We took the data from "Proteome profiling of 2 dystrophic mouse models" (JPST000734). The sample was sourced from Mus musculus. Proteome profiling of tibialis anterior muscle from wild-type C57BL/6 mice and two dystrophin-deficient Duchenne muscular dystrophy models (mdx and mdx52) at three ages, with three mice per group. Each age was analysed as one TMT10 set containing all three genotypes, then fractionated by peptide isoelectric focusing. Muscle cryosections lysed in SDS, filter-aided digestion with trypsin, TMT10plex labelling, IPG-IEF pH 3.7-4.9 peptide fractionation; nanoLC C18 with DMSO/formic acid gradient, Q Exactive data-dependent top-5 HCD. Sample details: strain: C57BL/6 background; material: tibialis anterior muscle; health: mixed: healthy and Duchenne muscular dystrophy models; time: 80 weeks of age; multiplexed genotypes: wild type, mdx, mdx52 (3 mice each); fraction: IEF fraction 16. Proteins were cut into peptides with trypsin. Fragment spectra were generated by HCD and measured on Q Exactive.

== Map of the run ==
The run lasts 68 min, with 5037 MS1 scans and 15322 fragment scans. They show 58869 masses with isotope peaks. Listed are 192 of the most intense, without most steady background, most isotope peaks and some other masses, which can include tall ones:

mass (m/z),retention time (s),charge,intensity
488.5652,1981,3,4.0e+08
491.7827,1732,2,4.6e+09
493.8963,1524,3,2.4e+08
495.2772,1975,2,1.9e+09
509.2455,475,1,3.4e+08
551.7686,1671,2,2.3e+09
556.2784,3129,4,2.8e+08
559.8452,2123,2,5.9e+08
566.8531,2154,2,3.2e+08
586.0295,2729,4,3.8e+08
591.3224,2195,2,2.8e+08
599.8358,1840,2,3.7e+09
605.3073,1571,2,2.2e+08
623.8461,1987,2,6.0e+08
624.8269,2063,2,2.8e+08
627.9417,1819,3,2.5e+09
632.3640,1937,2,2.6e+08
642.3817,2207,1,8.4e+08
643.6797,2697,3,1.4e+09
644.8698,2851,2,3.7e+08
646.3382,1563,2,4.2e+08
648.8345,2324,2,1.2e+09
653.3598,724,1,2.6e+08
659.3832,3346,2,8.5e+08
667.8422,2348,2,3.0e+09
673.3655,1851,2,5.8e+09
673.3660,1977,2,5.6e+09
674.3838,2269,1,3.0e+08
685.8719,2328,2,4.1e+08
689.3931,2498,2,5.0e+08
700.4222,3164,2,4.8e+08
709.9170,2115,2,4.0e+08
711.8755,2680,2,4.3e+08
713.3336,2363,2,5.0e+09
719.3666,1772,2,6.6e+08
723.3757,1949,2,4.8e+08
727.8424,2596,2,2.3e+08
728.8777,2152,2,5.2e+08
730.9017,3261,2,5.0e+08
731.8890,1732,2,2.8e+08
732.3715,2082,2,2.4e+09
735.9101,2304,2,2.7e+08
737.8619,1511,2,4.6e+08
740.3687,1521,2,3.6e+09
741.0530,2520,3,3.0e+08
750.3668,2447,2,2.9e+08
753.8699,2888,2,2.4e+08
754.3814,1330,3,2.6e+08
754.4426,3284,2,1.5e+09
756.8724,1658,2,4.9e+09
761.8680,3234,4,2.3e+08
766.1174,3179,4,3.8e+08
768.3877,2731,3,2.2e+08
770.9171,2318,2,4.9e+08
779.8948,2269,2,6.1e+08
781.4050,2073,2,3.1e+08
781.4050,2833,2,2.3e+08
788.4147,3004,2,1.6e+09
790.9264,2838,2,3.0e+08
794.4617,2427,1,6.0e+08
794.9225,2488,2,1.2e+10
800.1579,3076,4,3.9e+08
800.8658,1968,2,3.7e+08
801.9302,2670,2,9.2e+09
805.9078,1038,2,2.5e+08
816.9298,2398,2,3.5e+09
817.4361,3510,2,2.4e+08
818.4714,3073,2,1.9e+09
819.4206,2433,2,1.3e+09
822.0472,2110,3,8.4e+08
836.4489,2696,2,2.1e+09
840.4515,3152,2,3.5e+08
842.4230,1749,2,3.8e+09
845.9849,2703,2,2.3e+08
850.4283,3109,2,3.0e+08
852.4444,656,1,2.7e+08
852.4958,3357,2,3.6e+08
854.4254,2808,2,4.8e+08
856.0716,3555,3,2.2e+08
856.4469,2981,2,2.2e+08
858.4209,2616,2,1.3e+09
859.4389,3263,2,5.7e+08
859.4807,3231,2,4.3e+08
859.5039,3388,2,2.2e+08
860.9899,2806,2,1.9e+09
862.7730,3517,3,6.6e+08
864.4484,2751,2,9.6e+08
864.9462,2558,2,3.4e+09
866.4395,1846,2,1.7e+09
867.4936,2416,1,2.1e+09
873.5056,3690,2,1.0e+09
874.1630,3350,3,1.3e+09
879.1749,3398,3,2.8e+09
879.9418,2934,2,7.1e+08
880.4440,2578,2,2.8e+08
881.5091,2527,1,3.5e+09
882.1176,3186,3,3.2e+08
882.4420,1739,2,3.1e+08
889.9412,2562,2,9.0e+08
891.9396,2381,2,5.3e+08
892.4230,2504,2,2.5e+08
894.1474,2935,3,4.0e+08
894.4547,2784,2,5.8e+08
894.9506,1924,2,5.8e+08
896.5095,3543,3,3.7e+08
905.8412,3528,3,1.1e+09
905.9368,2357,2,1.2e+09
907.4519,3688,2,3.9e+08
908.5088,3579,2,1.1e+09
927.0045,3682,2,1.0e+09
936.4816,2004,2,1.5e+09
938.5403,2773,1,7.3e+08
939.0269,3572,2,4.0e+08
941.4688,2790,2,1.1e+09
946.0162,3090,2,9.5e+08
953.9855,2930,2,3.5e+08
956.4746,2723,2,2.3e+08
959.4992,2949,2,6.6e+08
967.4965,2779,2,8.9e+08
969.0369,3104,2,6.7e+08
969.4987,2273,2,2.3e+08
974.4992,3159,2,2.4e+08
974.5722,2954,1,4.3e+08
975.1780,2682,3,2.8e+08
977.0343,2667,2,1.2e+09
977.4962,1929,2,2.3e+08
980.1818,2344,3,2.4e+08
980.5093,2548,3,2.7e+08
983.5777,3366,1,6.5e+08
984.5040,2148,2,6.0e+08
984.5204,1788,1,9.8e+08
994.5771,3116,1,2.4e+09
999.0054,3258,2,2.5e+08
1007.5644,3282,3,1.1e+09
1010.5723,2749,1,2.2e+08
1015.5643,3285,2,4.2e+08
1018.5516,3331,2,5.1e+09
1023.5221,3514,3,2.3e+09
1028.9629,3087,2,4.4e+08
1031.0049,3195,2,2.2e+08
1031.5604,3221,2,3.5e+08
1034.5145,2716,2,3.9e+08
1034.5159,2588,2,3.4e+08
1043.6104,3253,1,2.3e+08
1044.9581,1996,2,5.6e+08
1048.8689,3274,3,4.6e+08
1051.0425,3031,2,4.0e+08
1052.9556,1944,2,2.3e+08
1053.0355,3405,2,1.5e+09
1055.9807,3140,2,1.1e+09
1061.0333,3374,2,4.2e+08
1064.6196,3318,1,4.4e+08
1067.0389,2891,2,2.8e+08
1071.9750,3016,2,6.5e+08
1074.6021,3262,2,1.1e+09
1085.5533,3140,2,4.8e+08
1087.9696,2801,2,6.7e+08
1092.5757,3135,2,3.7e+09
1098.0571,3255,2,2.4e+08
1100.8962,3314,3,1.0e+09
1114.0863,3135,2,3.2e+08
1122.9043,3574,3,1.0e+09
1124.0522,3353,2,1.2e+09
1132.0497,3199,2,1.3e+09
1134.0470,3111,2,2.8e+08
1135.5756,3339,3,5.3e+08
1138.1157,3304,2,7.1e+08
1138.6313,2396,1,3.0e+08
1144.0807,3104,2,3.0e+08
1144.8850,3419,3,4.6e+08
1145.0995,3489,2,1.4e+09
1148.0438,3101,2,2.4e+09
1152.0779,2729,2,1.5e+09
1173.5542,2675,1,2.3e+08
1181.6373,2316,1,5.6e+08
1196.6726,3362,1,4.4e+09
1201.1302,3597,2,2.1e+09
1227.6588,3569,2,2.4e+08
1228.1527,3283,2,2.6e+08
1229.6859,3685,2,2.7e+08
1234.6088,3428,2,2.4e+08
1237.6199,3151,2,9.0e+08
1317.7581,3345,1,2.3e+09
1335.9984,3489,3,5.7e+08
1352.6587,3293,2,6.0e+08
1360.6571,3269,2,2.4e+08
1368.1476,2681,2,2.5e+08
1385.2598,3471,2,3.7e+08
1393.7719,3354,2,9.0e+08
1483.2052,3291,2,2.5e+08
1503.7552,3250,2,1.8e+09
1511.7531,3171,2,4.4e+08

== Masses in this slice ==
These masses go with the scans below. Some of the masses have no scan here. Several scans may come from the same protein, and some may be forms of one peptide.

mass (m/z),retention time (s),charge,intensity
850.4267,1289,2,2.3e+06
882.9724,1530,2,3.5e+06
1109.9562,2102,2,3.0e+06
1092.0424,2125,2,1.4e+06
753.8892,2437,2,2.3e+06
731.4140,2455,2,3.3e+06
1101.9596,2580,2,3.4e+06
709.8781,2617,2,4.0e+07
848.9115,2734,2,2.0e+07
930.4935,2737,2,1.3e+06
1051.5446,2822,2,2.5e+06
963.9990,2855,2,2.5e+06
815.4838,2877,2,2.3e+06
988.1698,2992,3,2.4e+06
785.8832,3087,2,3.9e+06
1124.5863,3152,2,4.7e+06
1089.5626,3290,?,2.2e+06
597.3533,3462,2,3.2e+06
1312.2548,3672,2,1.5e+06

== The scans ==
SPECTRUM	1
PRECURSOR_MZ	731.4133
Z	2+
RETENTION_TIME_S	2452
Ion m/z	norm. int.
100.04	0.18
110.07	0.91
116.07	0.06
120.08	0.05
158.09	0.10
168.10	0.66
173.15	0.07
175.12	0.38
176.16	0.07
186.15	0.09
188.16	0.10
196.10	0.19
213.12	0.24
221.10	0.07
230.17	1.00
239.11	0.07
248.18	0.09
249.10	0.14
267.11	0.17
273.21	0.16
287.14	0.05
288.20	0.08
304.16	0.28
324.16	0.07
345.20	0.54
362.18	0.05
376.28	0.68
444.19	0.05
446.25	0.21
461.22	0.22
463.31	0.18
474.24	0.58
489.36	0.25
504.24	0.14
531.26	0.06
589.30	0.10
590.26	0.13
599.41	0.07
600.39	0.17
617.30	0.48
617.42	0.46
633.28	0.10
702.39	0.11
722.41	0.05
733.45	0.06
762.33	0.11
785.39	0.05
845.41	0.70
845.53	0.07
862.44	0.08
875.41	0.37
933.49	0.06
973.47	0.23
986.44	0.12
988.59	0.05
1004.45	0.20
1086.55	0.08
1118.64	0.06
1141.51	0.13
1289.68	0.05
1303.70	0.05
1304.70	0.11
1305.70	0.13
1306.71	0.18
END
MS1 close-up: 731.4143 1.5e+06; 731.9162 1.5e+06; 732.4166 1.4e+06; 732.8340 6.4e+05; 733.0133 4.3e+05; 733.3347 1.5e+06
Likeliest peptide: [TMT6plex]-DEEIEQLK[TMT6plex] (confidence 50%); else [TMT6plex]-DEEIEQIK[TMT6plex] (confidence 50%)
Mass alone cannot separate the I and L versions.
Protein: Myosin-3 (Myh3, P13541)
Fragment assignments (best match): y1 +K[TMT6plex] 376.28 | y2 +L 489.36 | y3 +Q 617.42 | y6 +EIE 988.59 | b1 +[TMT6plex]-D 345.20 | b2 +E 474.24 | b5 +EIE 845.41 | b6 +Q 973.47 | b7 +L 1086.55 | y3-H2O 599.41 | y3-NH3 600.39 | a2 446.25 | precursor-H2O²⁺ 722.41 | whole tag 230.17

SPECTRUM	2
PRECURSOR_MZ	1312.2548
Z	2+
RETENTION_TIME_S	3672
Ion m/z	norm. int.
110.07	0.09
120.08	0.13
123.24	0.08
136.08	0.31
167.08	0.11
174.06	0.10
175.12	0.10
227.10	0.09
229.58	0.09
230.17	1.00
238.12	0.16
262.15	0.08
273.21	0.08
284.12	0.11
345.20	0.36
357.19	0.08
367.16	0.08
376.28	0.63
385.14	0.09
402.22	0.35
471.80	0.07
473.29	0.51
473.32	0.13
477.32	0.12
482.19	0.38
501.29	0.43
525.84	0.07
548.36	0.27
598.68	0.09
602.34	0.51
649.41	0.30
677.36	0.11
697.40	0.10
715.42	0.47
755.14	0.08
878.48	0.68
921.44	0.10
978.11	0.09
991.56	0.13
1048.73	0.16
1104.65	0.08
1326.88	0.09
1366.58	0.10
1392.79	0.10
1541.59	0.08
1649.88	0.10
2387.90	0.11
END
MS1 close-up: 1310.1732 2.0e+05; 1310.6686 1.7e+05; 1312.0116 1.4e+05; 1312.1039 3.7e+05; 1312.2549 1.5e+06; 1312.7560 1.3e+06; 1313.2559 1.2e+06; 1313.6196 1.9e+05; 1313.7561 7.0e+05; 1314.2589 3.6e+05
Likeliest peptide: [TMT6plex]-DGVTLYLLQSVDQSLLTATK[TMT6plex] (confidence 99%)
Protein: Structural maintenance of chromosomes flexible hinge domain-containing protein 1 (Smchd1, Q6P5D8)
Fragment assignments: y1 +K[TMT6plex] 376.28 | y2 +T 477.32 | y3 +A 548.36 | y4 +T 649.41 | b1 +[TMT6plex]-D 345.20 | b2 +G 402.22 | b3 +V 501.29 | b4 +T 602.34 | b5 +L 715.42 | b6 +Y 878.48 | b7 +L 991.56 | b8 +L 1104.65 | b5-H2O 697.40 | a3 473.29 | imm(Y) 136.08 | whole tag 230.17

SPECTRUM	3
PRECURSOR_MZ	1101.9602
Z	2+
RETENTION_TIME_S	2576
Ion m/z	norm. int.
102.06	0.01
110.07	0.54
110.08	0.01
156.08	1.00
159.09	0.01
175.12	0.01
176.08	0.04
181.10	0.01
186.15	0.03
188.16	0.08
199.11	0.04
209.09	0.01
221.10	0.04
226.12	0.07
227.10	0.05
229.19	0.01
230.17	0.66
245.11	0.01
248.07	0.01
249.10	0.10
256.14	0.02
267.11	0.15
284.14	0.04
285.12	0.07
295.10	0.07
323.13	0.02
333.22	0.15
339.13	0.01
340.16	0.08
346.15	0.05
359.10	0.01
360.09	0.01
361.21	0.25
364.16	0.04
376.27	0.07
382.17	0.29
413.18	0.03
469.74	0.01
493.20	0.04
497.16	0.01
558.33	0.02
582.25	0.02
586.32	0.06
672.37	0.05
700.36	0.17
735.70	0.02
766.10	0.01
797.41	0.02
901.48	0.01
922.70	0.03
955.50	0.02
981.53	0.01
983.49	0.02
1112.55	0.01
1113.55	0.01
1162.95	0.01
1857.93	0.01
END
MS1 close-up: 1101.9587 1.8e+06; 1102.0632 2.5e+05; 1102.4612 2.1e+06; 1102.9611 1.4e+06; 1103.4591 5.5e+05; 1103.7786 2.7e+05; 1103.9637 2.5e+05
Likeliest peptide: [TMT6plex]-MPQNPWESC[Carbamidomethyl]M[Oxidation]DAEPEH (confidence 99%)
Protein: Voltage-dependent calcium channel gamma-1 subunit (Cacng1, O70578)
Fragment assignments: y1 +H 156.08 | y2 +E 285.12 | y3 +P 382.17 | y5 +AE 582.25 | b1 +[TMT6plex]-M 361.21 | b3 +PQ 586.32 | b4 +N 700.36 | b5 +P 797.41 | b6 +W 983.49 | b7 +E 1112.55 | y2-H2O 267.11 | y3-H2O 364.16 | y4-H2O 493.20 | a1 333.22 | a3 558.33 | a4 672.37 | a6 955.50 | EP-CO internal 199.11 | EP-H2O internal 209.09 | PQ internal 226.12 | EP internal 227.10 | SC[Carbamidomethyl] internal 248.07 | PW-CO internal 256.14 | PW internal 284.14 | PQN internal 340.16 | PWE internal 413.18 | imm(E) 102.06 | imm(H) 110.07 | imm(W) 159.09 | whole tag 230.17 | b7 M+1 1113.55

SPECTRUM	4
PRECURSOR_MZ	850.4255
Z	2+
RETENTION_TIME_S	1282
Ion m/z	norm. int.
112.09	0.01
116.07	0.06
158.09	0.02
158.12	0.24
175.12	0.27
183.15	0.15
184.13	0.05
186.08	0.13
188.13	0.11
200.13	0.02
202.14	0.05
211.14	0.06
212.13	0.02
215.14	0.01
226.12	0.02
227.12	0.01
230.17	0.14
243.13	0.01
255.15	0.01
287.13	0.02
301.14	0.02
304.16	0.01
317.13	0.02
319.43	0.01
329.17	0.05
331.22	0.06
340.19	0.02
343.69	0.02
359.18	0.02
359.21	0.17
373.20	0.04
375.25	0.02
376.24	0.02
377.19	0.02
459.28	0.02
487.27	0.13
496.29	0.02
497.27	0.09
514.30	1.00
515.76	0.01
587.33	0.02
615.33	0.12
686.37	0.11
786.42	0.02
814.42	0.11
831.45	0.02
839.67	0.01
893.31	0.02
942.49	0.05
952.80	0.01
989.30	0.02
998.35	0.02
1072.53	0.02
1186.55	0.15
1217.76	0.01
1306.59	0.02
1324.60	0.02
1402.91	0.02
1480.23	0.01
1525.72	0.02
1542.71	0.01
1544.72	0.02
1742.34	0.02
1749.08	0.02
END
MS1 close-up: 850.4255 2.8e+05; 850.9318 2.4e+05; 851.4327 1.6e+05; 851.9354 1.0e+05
Likeliest peptide: [TMT6plex]-EQQAQQEDPIER (confidence 99%)
Protein: Rab GTPase-activating protein 1 (Rabgap1, A2AWA9)
Fragment assignments: y1 +R 175.12 | y2 +E 304.16 | y4 +PI 514.30 | b1 +[TMT6plex]-E 359.21 | b2 +Q 487.27 | b3 +Q 615.33 | b4 +A 686.37 | b5 +Q 814.42 | b6 +Q 942.49 | b8 +ED 1186.55 | b11 +PIE 1525.72 | y1-NH3 158.09 | y2-NH3 287.13 | y4-H2O 496.29 | y4-NH3 497.27 | y11-NH3 1324.60 | a1 331.22 | a2 459.28 | a3 587.33 | PI-CO internal 183.15 | PI internal 211.14 | IE-CO internal 215.14 | IE internal 243.13 | PIE internal 340.19 | imm(R-NH3) 112.09 | whole tag 230.17

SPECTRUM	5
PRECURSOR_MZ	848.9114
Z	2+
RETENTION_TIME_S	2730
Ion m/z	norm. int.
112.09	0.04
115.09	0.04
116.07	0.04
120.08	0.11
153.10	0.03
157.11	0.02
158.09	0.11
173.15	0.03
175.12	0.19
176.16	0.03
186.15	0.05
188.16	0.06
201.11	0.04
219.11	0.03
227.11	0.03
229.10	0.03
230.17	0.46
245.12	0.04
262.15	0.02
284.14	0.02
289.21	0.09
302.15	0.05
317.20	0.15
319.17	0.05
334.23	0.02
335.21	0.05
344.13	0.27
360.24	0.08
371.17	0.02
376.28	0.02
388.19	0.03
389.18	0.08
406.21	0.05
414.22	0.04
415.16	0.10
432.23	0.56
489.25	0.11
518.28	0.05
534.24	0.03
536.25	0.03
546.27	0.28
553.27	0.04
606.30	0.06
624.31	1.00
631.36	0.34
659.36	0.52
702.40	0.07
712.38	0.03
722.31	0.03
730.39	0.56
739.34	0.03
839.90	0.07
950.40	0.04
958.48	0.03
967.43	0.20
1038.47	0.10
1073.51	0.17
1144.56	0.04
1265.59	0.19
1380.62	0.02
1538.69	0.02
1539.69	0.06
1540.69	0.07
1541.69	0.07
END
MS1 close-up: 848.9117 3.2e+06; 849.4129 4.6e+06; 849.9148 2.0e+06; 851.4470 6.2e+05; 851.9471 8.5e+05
Likeliest peptide: [TMT6plex]-SDGGLAPMDAFSGSR (confidence 99%)
Protein: 5-oxoprolinase (Oplah, Q8K010)
Fragment assignments: y1 +R 175.12 | y2 +S 262.15 | y3 +G 319.17 | y4 +S 406.21 | y5 +F 553.27 | y6 +A 624.31 | y7 +D 739.34 | y9 +PM 967.43 | y10 +A 1038.47 | y13 +GGL 1265.59 | y14 +D 1380.62 | b1 +[TMT6plex]-S 317.20 | b2 +D 432.23 | b3 +G 489.25 | b4 +G 546.27 | b5 +L 659.36 | b6 +A 730.39 | b8 +PM 958.48 | b9 +D 1073.51 | b10 +A 1144.56 | y1-H2O 157.11 | y1-NH3 158.09 | y2-NH3 245.12 | y3-NH3 302.15 | y4-H2O 388.19 | y4-NH3 389.18 | y5-NH3 536.25 | y6-H2O 606.30 | y7-NH3 722.31 | y9-NH3 950.40 | b2-H2O 414.22 | b6-H2O 712.38 | a1 289.21 | a4 518.28 | a5 631.36 | a6 702.40 | precursor-H2O²⁺ 839.90 | PM-CO internal 201.11 | AF internal 219.11 | PM internal 229.10 | PMD internal 344.13 | APMD internal 415.16 | imm(R-NH3) 112.09 | imm(F) 120.08 | whole tag 230.17

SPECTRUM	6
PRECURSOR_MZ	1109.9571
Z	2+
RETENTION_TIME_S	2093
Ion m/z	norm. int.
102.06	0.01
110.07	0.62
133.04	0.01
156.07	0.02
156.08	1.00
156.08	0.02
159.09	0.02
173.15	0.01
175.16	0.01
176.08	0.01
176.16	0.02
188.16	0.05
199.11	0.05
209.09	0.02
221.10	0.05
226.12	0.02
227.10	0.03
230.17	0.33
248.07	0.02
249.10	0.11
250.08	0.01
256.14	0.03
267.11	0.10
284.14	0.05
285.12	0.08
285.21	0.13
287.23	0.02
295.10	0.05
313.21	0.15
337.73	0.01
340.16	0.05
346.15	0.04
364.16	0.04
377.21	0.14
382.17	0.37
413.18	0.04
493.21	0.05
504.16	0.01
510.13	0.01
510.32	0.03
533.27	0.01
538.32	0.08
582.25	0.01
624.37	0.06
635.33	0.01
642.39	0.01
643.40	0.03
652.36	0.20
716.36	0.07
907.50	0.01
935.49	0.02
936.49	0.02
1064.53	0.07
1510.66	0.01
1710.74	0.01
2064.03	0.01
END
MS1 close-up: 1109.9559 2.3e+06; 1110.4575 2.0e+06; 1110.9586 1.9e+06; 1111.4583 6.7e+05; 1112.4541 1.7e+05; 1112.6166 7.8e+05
Against scan 3, this peptide measures about 15.99 Da heavier. The peaks in common include scan 3's y1, y2, y3 and y5. Shifted by that mass: scan 3's b1 to 377.21, b4 to 716.36.
Likeliest peptide: [TMT6plex]-M[Oxidation]PQNPWESC[Carbamidomethyl]M[Oxidation]DAEPEH (confidence 90%)
Protein: Voltage-dependent calcium channel gamma-1 subunit (Cacng1, O70578)
Fragment assignments: y1 +H 156.08 | y2 +E 285.12 | y3 +P 382.17 | y5 +AE 582.25 | b1 +[TMT6plex]-M[Oxidation] 377.21 | b4 +PQN 716.36 | y2-H2O 267.11 | y3-H2O 364.16 | y4-H2O 493.21 | b3-CH4SO 538.32 | b4-CH4SO 652.36 | b7-CH4SO 1064.53 | EP-CO internal 199.11 | EP-H2O internal 209.09 | PQ internal 226.12 | EP internal 227.10 | SC[Carbamidomethyl] internal 248.07 | PW-CO internal 256.14 | PW internal 284.14 | PQN internal 340.16 | PWE internal 413.18 | SC[Carbamidomethyl]M[Oxidation]D internal 510.13 | imm(E) 102.06 | imm(H) 110.07 | imm(C(cam)) 133.04 | imm(W) 159.09 | whole tag 230.17

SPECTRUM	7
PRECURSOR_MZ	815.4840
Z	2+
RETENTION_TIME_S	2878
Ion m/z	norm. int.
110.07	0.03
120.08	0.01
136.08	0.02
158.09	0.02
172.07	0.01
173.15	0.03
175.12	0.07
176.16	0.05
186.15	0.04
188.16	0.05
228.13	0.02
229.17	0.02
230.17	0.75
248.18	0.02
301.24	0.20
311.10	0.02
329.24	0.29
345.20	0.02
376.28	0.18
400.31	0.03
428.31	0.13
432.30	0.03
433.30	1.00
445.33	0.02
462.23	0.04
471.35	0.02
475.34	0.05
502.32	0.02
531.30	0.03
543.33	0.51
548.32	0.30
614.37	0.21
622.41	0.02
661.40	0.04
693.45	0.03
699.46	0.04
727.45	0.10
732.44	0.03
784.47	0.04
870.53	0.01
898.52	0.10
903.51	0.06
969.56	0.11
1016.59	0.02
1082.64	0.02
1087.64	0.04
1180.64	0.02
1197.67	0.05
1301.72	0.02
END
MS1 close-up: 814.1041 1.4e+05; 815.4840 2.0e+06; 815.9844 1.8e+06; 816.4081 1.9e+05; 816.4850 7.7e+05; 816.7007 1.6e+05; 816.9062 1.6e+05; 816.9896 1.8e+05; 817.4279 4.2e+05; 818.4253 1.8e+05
Likeliest peptide: [TMT6plex]-VVDALGNAIDGK[TMT6plex] (confidence 99%)
Protein: ATP synthase F(1) complex subunit alpha, mitochondrial (Atp5f1a, Q03265)
Fragment assignments: y1 +K[TMT6plex] 376.28 | y2 +G 433.30 | y3 +D 548.32 | y4 +I 661.40 | y5 +A 732.44 | y7 +GN 903.51 | y8 +L 1016.59 | y9 +A 1087.64 | y11 +VD 1301.72 | b1 +[TMT6plex]-V 329.24 | b2 +V 428.31 | b3 +D 543.33 | b4 +A 614.37 | b5 +L 727.45 | b6 +G 784.47 | b7 +N 898.52 | b8 +A 969.56 | b9 +I 1082.64 | b10 +D 1197.67 | y3-NH3 531.30 | b10-NH3 1180.64 | a1 301.24 | a2 400.31 | a5 699.46 | a7 870.53 | GN internal 172.07 | whole tag 230.17

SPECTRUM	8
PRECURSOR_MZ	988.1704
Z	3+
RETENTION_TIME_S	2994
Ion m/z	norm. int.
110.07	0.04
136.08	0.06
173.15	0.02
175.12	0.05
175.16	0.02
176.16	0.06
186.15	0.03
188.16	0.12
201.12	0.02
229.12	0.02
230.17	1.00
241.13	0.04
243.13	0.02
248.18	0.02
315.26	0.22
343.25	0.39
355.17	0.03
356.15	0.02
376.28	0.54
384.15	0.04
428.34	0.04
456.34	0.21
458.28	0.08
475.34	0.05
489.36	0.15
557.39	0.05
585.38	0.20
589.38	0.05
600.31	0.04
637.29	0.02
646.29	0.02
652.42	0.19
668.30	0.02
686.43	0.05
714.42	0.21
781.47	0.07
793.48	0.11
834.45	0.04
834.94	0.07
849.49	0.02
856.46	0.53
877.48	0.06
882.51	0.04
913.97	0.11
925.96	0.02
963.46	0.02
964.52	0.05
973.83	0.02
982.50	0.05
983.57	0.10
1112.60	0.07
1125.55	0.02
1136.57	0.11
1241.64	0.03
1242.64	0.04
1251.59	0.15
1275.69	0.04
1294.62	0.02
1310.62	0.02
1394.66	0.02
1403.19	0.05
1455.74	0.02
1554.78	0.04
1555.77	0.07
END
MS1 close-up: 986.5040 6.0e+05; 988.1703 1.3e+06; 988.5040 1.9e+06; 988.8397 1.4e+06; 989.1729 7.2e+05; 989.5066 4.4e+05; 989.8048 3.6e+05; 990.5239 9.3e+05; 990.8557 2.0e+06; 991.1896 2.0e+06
Likeliest peptide: [TMT6plex]-LLEEYSGDDTRNVEETTEYLK[TMT6plex] (confidence 99%)
Protein: Utrophin (Utrn, E9Q6R7)
Fragment assignments: y1 +K[TMT6plex] 376.28 | y2 +L 489.36 | y3 +Y 652.42 | y4 +E 781.47 | y5 +T 882.51 | y6 +T 983.57 | y7 +E 1112.60 | y8 +E 1241.64 | y12²⁺ 856.46 | y13²⁺ +D 913.97 | y20²⁺ 1310.62 | b1 +[TMT6plex]-L 343.25 | b2 +L 456.34 | b3 +E 585.38 | b4 +E 714.42 | b5 +Y 877.48 | b6 +S 964.52 | b8 +GD 1136.57 | b9 +D 1251.59 | b14²⁺ 925.96 | a1 315.26 | a2 428.34 | a3 557.39 | a4 686.43 | a5 849.49 | precursor-NH3³⁺ 982.50 | VE-CO internal 201.12 | VE internal 229.12 | LE internal 243.13 | imm(Y) 136.08 | whole tag 230.17

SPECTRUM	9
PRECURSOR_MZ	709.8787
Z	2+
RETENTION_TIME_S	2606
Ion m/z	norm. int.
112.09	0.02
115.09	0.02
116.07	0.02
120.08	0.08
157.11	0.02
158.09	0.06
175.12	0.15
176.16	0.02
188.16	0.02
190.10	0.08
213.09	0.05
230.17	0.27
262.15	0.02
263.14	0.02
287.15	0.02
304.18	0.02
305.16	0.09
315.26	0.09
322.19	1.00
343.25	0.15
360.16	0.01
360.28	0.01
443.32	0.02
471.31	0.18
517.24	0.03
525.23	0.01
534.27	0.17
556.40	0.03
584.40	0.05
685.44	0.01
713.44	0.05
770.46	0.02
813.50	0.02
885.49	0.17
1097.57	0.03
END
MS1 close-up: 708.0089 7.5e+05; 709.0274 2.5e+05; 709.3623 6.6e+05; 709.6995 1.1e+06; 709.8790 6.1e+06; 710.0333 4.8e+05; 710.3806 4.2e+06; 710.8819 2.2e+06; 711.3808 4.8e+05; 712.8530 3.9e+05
Likeliest peptide: [TMT6plex]-IQIEGDPDFR (confidence 99%)
Protein: Periostin (Postn, Q62009)
Fragment assignments: y1 +R 175.12 | y2 +F 322.19 | y4 +PD 534.27 | b1 +[TMT6plex]-I 343.25 | b2 +Q 471.31 | b3 +I 584.40 | b4 +E 713.44 | b5 +G 770.46 | b6 +D 885.49 | b8 +PD 1097.57 | y1-H2O 157.11 | y1-NH3 158.09 | y2-H2O 304.18 | y2-NH3 305.16 | y4-NH3 517.24 | a1 315.26 | a2 443.32 | a3 556.40 | a4 685.44 | DP internal 213.09 | PDF internal 360.16 | imm(R-NH3) 112.09 | imm(F) 120.08 | whole tag 230.17

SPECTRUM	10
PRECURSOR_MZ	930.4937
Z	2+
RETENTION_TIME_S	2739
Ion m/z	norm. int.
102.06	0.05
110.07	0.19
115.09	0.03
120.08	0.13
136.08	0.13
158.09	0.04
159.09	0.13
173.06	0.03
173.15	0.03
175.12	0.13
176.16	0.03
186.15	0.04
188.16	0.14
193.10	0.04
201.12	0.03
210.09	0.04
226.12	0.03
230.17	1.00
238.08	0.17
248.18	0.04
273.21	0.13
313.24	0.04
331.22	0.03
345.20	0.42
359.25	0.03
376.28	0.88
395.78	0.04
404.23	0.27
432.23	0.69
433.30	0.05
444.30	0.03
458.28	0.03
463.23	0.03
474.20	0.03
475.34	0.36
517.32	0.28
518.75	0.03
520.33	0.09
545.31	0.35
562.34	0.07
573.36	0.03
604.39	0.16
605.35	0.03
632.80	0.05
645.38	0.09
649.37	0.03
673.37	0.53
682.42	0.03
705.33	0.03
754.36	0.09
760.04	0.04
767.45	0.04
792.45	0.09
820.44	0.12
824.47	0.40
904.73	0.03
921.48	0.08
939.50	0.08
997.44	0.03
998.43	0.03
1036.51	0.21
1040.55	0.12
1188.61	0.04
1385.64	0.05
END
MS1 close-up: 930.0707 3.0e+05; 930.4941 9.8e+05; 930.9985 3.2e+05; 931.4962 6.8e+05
Likeliest peptide: [TMT6plex]-N[Deamidated]SIQFTDGYEVK[TMT6plex] (confidence 99%)
Protein: Ribosomal protein S6 kinase alpha-3 (Rps6ka3, P18654)
Fragment assignments: y1 +K[TMT6plex] 376.28 | y2 +V 475.34 | y3 +E 604.39 | y4 +Y 767.45 | y5 +G 824.47 | y6 +D 939.50 | y7 +T 1040.55 | b1 +[TMT6plex]-N[Deamidated] 345.20 | b2 +S 432.23 | b3 +I 545.31 | b4 +Q 673.37 | b5 +F 820.44 | b6 +T 921.48 | b7 +D 1036.51 | b10 +GYE 1385.64 | y1-NH3 359.25 | a2 404.23 | a3 517.32 | a4 645.38 | a5 792.45 | DG internal 173.06 | SI internal 201.12 | imm(E) 102.06 | imm(F) 120.08 | imm(Y) 136.08 | whole tag 230.17

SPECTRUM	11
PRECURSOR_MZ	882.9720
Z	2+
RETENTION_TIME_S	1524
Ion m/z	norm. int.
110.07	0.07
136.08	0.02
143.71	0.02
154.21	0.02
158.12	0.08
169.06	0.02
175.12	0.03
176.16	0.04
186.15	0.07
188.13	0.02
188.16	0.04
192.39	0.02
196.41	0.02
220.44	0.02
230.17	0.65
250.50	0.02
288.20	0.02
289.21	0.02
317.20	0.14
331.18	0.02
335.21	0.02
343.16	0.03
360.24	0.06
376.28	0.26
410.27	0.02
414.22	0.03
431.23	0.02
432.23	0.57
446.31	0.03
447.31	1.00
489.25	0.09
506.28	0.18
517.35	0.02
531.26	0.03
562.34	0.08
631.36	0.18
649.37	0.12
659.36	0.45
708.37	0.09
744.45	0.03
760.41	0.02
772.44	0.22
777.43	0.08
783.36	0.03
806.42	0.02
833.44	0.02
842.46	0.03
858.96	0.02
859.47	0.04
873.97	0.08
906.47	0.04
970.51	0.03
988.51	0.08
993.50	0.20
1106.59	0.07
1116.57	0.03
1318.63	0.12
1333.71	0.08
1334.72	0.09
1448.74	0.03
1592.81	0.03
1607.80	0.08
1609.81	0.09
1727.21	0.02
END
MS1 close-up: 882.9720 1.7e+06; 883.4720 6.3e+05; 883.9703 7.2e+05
Likeliest peptide: [TMT6plex]-SDGK[Acetyl]ISEQSDAK[TMT6plex] (confidence 90%)
Protein: ATP synthase F(1) complex subunit alpha, mitochondrial (Atp5f1a, Q03265)
Fragment assignments: y1 +K[TMT6plex] 376.28 | y2 +A 447.31 | y3 +D 562.34 | y4 +S 649.37 | y5 +Q 777.43 | y6 +E 906.47 | y7 +S 993.50 | y8 +I 1106.59 | y10 +GK[Acetyl] 1333.71 | y11 +D 1448.74 | b1 +[TMT6plex]-S 317.20 | b2 +D 432.23 | b3 +G 489.25 | b4 +K[Acetyl] 659.36 | b5 +I 772.44 | b6 +S 859.47 | b7 +E 988.51 | b8 +Q 1116.57 | b10 +SD 1318.63 | y4-H2O 631.36 | y5-NH3 760.41 | b2-H2O 414.22 | b7-H2O 970.51 | a1 289.21 | a5 744.45 | precursor-H2O²⁺ 873.97 | DGK[Acetyl] internal 343.16 | whole tag 230.17 | y10 M+1 1334.72

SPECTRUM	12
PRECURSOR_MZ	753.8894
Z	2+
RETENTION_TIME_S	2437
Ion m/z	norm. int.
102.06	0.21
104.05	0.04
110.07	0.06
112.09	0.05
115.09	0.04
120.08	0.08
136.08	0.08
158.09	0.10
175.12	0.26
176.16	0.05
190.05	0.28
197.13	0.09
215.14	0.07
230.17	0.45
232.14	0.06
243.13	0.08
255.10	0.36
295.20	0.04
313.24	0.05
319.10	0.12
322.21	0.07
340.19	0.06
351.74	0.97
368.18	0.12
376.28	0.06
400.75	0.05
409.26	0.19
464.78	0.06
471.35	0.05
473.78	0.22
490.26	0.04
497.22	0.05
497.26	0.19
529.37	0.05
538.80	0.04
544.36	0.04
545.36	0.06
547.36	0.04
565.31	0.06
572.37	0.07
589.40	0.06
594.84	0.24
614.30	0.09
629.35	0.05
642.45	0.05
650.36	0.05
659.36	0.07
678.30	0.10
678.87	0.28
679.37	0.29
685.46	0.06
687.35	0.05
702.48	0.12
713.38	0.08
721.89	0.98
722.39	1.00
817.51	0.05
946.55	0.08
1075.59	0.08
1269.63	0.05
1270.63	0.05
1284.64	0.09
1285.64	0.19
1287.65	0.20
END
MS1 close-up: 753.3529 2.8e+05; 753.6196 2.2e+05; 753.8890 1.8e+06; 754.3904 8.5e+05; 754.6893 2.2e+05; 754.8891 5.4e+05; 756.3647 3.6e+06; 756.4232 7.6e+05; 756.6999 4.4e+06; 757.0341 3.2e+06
Likeliest peptide: [Acetyl]-M[Oxidation]ELEEDLK[TMT6plex]GR (confidence 99%)
Protein: ATP-dependent translocase ABCB1 (Abcb1a, P21447)
Fragment assignments: y1 +R 175.12 | y2 +G 232.14 | y3 +K[TMT6plex] 589.40 | y4 +L 702.48 | y5 +D 817.51 | y5²⁺ 409.26 | y6 +E 946.55 | y6²⁺ 473.78 | y7 +E 1075.59 | y8²⁺ +L 594.84 | y9²⁺ +E 659.36 | b1 +[Acetyl]-M[Oxidation] 190.05 | b2 +E 319.10 | y1-NH3 158.09 | y3-NH3 572.37 | y4-NH3 685.46 | y5-NH3²⁺ 400.75 | y6-H2O²⁺ 464.78 | y9-H2O²⁺ 650.36 | b2-CH4SO 255.10 | b3-CH4SO 368.18 | b4-CH4SO 497.22 | precursor-CH4SO²⁺ 721.89 | imm(E) 102.06 | imm(M) 104.05 | imm(R-NH3) 112.09 | whole tag 230.17 | precursor-CH4SO²⁺ M+1 722.39

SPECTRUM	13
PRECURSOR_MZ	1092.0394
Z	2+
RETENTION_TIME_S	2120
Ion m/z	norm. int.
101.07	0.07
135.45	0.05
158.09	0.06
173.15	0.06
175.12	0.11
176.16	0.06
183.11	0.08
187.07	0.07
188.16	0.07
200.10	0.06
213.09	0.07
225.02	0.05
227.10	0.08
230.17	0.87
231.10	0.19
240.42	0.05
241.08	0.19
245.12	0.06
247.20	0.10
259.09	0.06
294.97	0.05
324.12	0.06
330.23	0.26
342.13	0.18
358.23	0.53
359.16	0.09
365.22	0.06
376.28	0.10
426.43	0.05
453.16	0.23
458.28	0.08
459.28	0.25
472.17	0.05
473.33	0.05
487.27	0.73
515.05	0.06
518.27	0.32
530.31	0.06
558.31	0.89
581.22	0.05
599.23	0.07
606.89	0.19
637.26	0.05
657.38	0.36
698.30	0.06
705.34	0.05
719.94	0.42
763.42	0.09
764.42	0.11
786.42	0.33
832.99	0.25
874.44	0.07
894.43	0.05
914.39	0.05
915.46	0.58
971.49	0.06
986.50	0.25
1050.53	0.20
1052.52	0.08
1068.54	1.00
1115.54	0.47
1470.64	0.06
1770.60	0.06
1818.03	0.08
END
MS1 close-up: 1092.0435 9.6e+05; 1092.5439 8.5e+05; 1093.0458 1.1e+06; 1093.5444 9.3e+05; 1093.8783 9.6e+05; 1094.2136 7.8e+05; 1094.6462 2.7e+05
Likeliest peptide: [TMT6plex]-QEAVEEAEPPGLGEGAQSR (confidence 99%)
Protein: 5'-AMP-activated protein kinase subunit gamma-3 (Prkag3, Q8BGM7)
Fragment assignments: y1 +R 175.12 | y5 518.27 | y9 874.44 | y10 +P 971.49 | y11 +P 1068.54 | b1 +[TMT6plex]-Q 358.23 | b2 +E 487.27 | b3 +A 558.31 | b4 +V 657.38 | b5 +E 786.42 | b6 +E 915.46 | b7 +A 986.50 | b8 +E 1115.54 | y1-NH3 158.09 | y2-NH3 245.12 | y11-H2O 1050.53 | a1 330.23 | a2 459.28 | a3 530.31 | GE internal 187.07 | AQ internal 200.10 | EP internal 227.10 | EE-CO internal 231.10 | EE-H2O internal 241.08 | EE internal 259.09 | PPGL internal 365.22 | imm(Q) 101.07 | whole tag 230.17

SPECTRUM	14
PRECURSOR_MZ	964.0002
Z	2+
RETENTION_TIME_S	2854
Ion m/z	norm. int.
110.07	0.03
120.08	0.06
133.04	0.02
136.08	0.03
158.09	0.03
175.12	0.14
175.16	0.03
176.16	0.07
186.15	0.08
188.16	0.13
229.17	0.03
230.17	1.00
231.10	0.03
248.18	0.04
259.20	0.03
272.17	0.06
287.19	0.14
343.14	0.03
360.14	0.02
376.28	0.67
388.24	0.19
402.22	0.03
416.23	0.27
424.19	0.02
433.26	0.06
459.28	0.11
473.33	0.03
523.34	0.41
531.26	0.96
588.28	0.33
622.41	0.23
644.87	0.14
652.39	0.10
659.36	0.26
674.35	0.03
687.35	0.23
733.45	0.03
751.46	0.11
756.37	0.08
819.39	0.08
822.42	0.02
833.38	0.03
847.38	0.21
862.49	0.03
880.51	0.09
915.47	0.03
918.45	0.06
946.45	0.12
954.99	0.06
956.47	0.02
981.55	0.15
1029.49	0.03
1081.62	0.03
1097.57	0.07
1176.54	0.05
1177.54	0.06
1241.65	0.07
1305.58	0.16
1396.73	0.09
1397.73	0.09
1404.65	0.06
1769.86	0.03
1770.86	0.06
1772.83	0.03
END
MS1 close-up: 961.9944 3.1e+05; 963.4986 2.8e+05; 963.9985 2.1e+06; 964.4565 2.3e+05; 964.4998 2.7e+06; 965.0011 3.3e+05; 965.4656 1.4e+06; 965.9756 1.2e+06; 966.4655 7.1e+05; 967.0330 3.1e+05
Likeliest peptide: [TMT6plex]-GEDGVC[Carbamidomethyl]VTEEVFK[TMT6plex] (confidence 99%)
Protein: Paladin (Pald1, P70261)
Fragment assignments: y1 +K[TMT6plex] 376.28 | y2 +F 523.34 | y3 +V 622.41 | y4 +E 751.46 | y6 +TE 981.55 | y10 1396.73 | b1 +[TMT6plex]-G 287.19 | b2 +E 416.23 | b3 +D 531.26 | b4 +G 588.28 | b5 +V 687.35 | b6 +C[Carbamidomethyl] 847.38 | b7 +V 946.45 | b9 +TE 1176.54 | b10 +E 1305.58 | b11 +V 1404.65 | y4-H2O 733.45 | y5-H2O 862.49 | b8-H2O 1029.49 | a1 259.20 | a2 388.24 | a5 659.36 | a6 819.39 | a7 918.45 | precursor-H2O²⁺ 954.99 | TE internal 231.10 | TEE internal 360.14 | imm(F) 120.08 | imm(C(cam)) 133.04 | whole tag 230.17 | b9 M+1 1177.54 | y10 M+1 1397.73

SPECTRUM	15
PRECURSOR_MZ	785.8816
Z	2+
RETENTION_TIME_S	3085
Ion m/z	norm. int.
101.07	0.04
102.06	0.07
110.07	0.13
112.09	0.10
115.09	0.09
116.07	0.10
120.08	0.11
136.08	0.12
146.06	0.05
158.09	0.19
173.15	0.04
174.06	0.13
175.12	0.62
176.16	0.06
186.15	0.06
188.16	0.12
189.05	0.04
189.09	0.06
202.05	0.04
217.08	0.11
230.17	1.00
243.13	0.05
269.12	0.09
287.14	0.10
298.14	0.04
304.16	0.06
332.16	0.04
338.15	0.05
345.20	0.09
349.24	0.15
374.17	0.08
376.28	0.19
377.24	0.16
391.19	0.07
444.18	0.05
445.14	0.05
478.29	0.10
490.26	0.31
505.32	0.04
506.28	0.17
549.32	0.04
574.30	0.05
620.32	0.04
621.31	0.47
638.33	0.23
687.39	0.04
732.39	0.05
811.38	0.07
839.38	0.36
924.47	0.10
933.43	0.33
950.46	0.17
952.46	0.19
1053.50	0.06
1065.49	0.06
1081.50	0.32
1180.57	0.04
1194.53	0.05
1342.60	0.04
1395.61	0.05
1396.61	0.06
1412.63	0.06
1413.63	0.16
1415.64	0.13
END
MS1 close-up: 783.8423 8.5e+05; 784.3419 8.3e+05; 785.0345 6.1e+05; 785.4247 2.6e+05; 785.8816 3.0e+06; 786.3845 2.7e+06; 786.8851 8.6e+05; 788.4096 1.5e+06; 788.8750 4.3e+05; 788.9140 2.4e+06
Likeliest peptide: [TMT6plex]-FEDW[Dioxidation]LEVSER (confidence 90%)
Protein: Nesprin-1 (Syne1, Q6ZWR6)
Fragment assignments: y1 +R 175.12 | y2 +E 304.16 | y3 +S 391.19 | y4 +V 490.26 | y6 +LE 732.39 | y7 +W[Dioxidation] 950.46 | y8 +D 1065.49 | y9 +E 1194.53 | b1 +[TMT6plex]-F 377.24 | b2 +E 506.28 | b3 +D 621.31 | b4 +W[Dioxidation] 839.38 | b5 +L 952.46 | b6 +E 1081.50 | b7 +V 1180.57 | y1-NH3 158.09 | y2-NH3 287.14 | y3-NH3 374.17 | y7-NH3 933.43 | a1 349.24 | a2 478.29 | a4 811.38 | a5 924.47 | SE-CO internal 189.09 | SE internal 217.08 | LE internal 243.13 | W[Dioxidation]L internal 332.16 | imm(E) 102.06 | imm(R-NH3) 112.09 | imm(F) 120.08 | whole tag 230.17

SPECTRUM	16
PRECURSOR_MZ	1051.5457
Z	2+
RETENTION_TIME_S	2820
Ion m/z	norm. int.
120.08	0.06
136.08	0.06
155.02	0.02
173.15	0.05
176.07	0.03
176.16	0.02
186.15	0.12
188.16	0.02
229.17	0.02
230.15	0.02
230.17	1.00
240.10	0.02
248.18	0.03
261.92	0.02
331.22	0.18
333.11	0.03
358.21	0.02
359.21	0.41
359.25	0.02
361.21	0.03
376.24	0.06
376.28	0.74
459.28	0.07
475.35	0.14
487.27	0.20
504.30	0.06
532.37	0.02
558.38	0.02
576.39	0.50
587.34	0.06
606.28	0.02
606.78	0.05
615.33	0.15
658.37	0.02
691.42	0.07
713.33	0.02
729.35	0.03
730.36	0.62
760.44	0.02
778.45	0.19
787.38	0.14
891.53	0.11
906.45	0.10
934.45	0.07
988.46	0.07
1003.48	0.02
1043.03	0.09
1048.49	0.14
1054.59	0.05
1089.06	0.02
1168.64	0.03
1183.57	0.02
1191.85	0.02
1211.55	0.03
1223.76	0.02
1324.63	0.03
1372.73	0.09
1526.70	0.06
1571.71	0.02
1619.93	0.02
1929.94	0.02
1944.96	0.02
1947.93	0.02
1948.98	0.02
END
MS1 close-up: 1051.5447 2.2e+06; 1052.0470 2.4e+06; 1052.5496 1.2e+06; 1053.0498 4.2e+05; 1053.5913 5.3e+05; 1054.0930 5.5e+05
Likeliest peptide: [TMT6plex]-EQQN[Deamidated]GFNYLSDTVK[TMT6plex] (confidence 99%)
Protein: Dystrophin (Dmd, P11531)
Fragment assignments: y1 +K[TMT6plex] 376.28 | y2 +V 475.35 | y3 +T 576.39 | y4 +D 691.42 | y5 +S 778.45 | y6 +L 891.53 | y7 +Y 1054.59 | y8 +N 1168.64 | y10 +GF 1372.73 | b1 +[TMT6plex]-E 359.21 | b2 +Q 487.27 | b3 +Q 615.33 | b4 +N[Deamidated] 730.36 | b5 +G 787.38 | b6 +F 934.45 | b7 +N 1048.49 | b8 +Y 1211.55 | b9 +L 1324.63 | b11 +SD 1526.70 | y1-NH3 359.25 | y3-H2O 558.38 | y5-H2O 760.44 | b4-NH3 713.33 | a1 331.22 | a2 459.28 | a3 587.34 | a6 906.45 | precursor-NH3²⁺ 1043.03 | imm(F) 120.08 | imm(Y) 136.08 | whole tag 230.17

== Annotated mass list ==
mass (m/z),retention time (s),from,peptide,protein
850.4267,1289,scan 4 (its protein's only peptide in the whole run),[TMT6plex]-EQQAQQEDPIER,Rabgap1 (rests on one peptide)
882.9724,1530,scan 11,[TMT6plex]-SDGK[Acetyl]ISEQSDAK[TMT6plex],Atp5f1a
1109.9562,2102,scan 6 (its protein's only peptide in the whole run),[TMT6plex]-M[Oxidation]PQNPWESC[Carbamidomethyl]M[Oxidation]DAEPEH,Cacng1 (rests on one peptide)
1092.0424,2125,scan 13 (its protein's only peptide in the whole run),[TMT6plex]-QEAVEEAEPPGLGEGAQSR,Prkag3 (rests on one peptide)
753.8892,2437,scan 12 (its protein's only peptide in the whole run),[Acetyl]-M[Oxidation]ELEEDLK[TMT6plex]GR,Abcb1a (rests on one peptide)
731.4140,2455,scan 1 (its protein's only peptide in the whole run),[TMT6plex]-DEEIEQLK[TMT6plex] (I or L uncertain),Myh3 (rests on one peptide)
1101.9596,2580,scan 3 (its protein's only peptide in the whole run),[TMT6plex]-MPQNPWESC[Carbamidomethyl]M[Oxidation]DAEPEH,Cacng1 (rests on one peptide)
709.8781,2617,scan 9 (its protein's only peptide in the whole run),[TMT6plex]-IQIEGDPDFR,Postn (rests on one peptide)
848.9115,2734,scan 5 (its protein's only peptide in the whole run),[TMT6plex]-SDGGLAPMDAFSGSR,Oplah (rests on one peptide)
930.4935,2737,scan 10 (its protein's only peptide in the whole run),[TMT6plex]-N[Deamidated]SIQFTDGYEVK[TMT6plex],Rps6ka3 (rests on one peptide)
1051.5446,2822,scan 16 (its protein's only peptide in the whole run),[TMT6plex]-EQQN[Deamidated]GFNYLSDTVK[TMT6plex],Dmd (rests on one peptide)
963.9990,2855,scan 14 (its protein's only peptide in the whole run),[TMT6plex]-GEDGVC[Carbamidomethyl]VTEEVFK[TMT6plex],Pald1 (rests on one peptide)
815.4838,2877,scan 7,[TMT6plex]-VVDALGNAIDGK[TMT6plex],Atp5f1a
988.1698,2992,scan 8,[TMT6plex]-LLEEYSGDDTRNVEETTEYLK[TMT6plex],Utrn
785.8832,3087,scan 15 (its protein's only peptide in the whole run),[TMT6plex]-FEDW[Dioxidation]LEVSER,Syne1 (rests on one peptide)
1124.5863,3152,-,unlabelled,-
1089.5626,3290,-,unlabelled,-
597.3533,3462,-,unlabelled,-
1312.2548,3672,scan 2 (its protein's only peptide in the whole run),[TMT6plex]-DGVTLYLLQSVDQSLLTATK[TMT6plex],Smchd1 (rests on one peptide)

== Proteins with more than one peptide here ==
- Scans 7 and 11: 2 peptides of ATP synthase F(1) complex subunit alpha, mitochondrial (Atp5f1a, Q03265). These scans cover residues 150-161 and 528-539 of its 553 residues.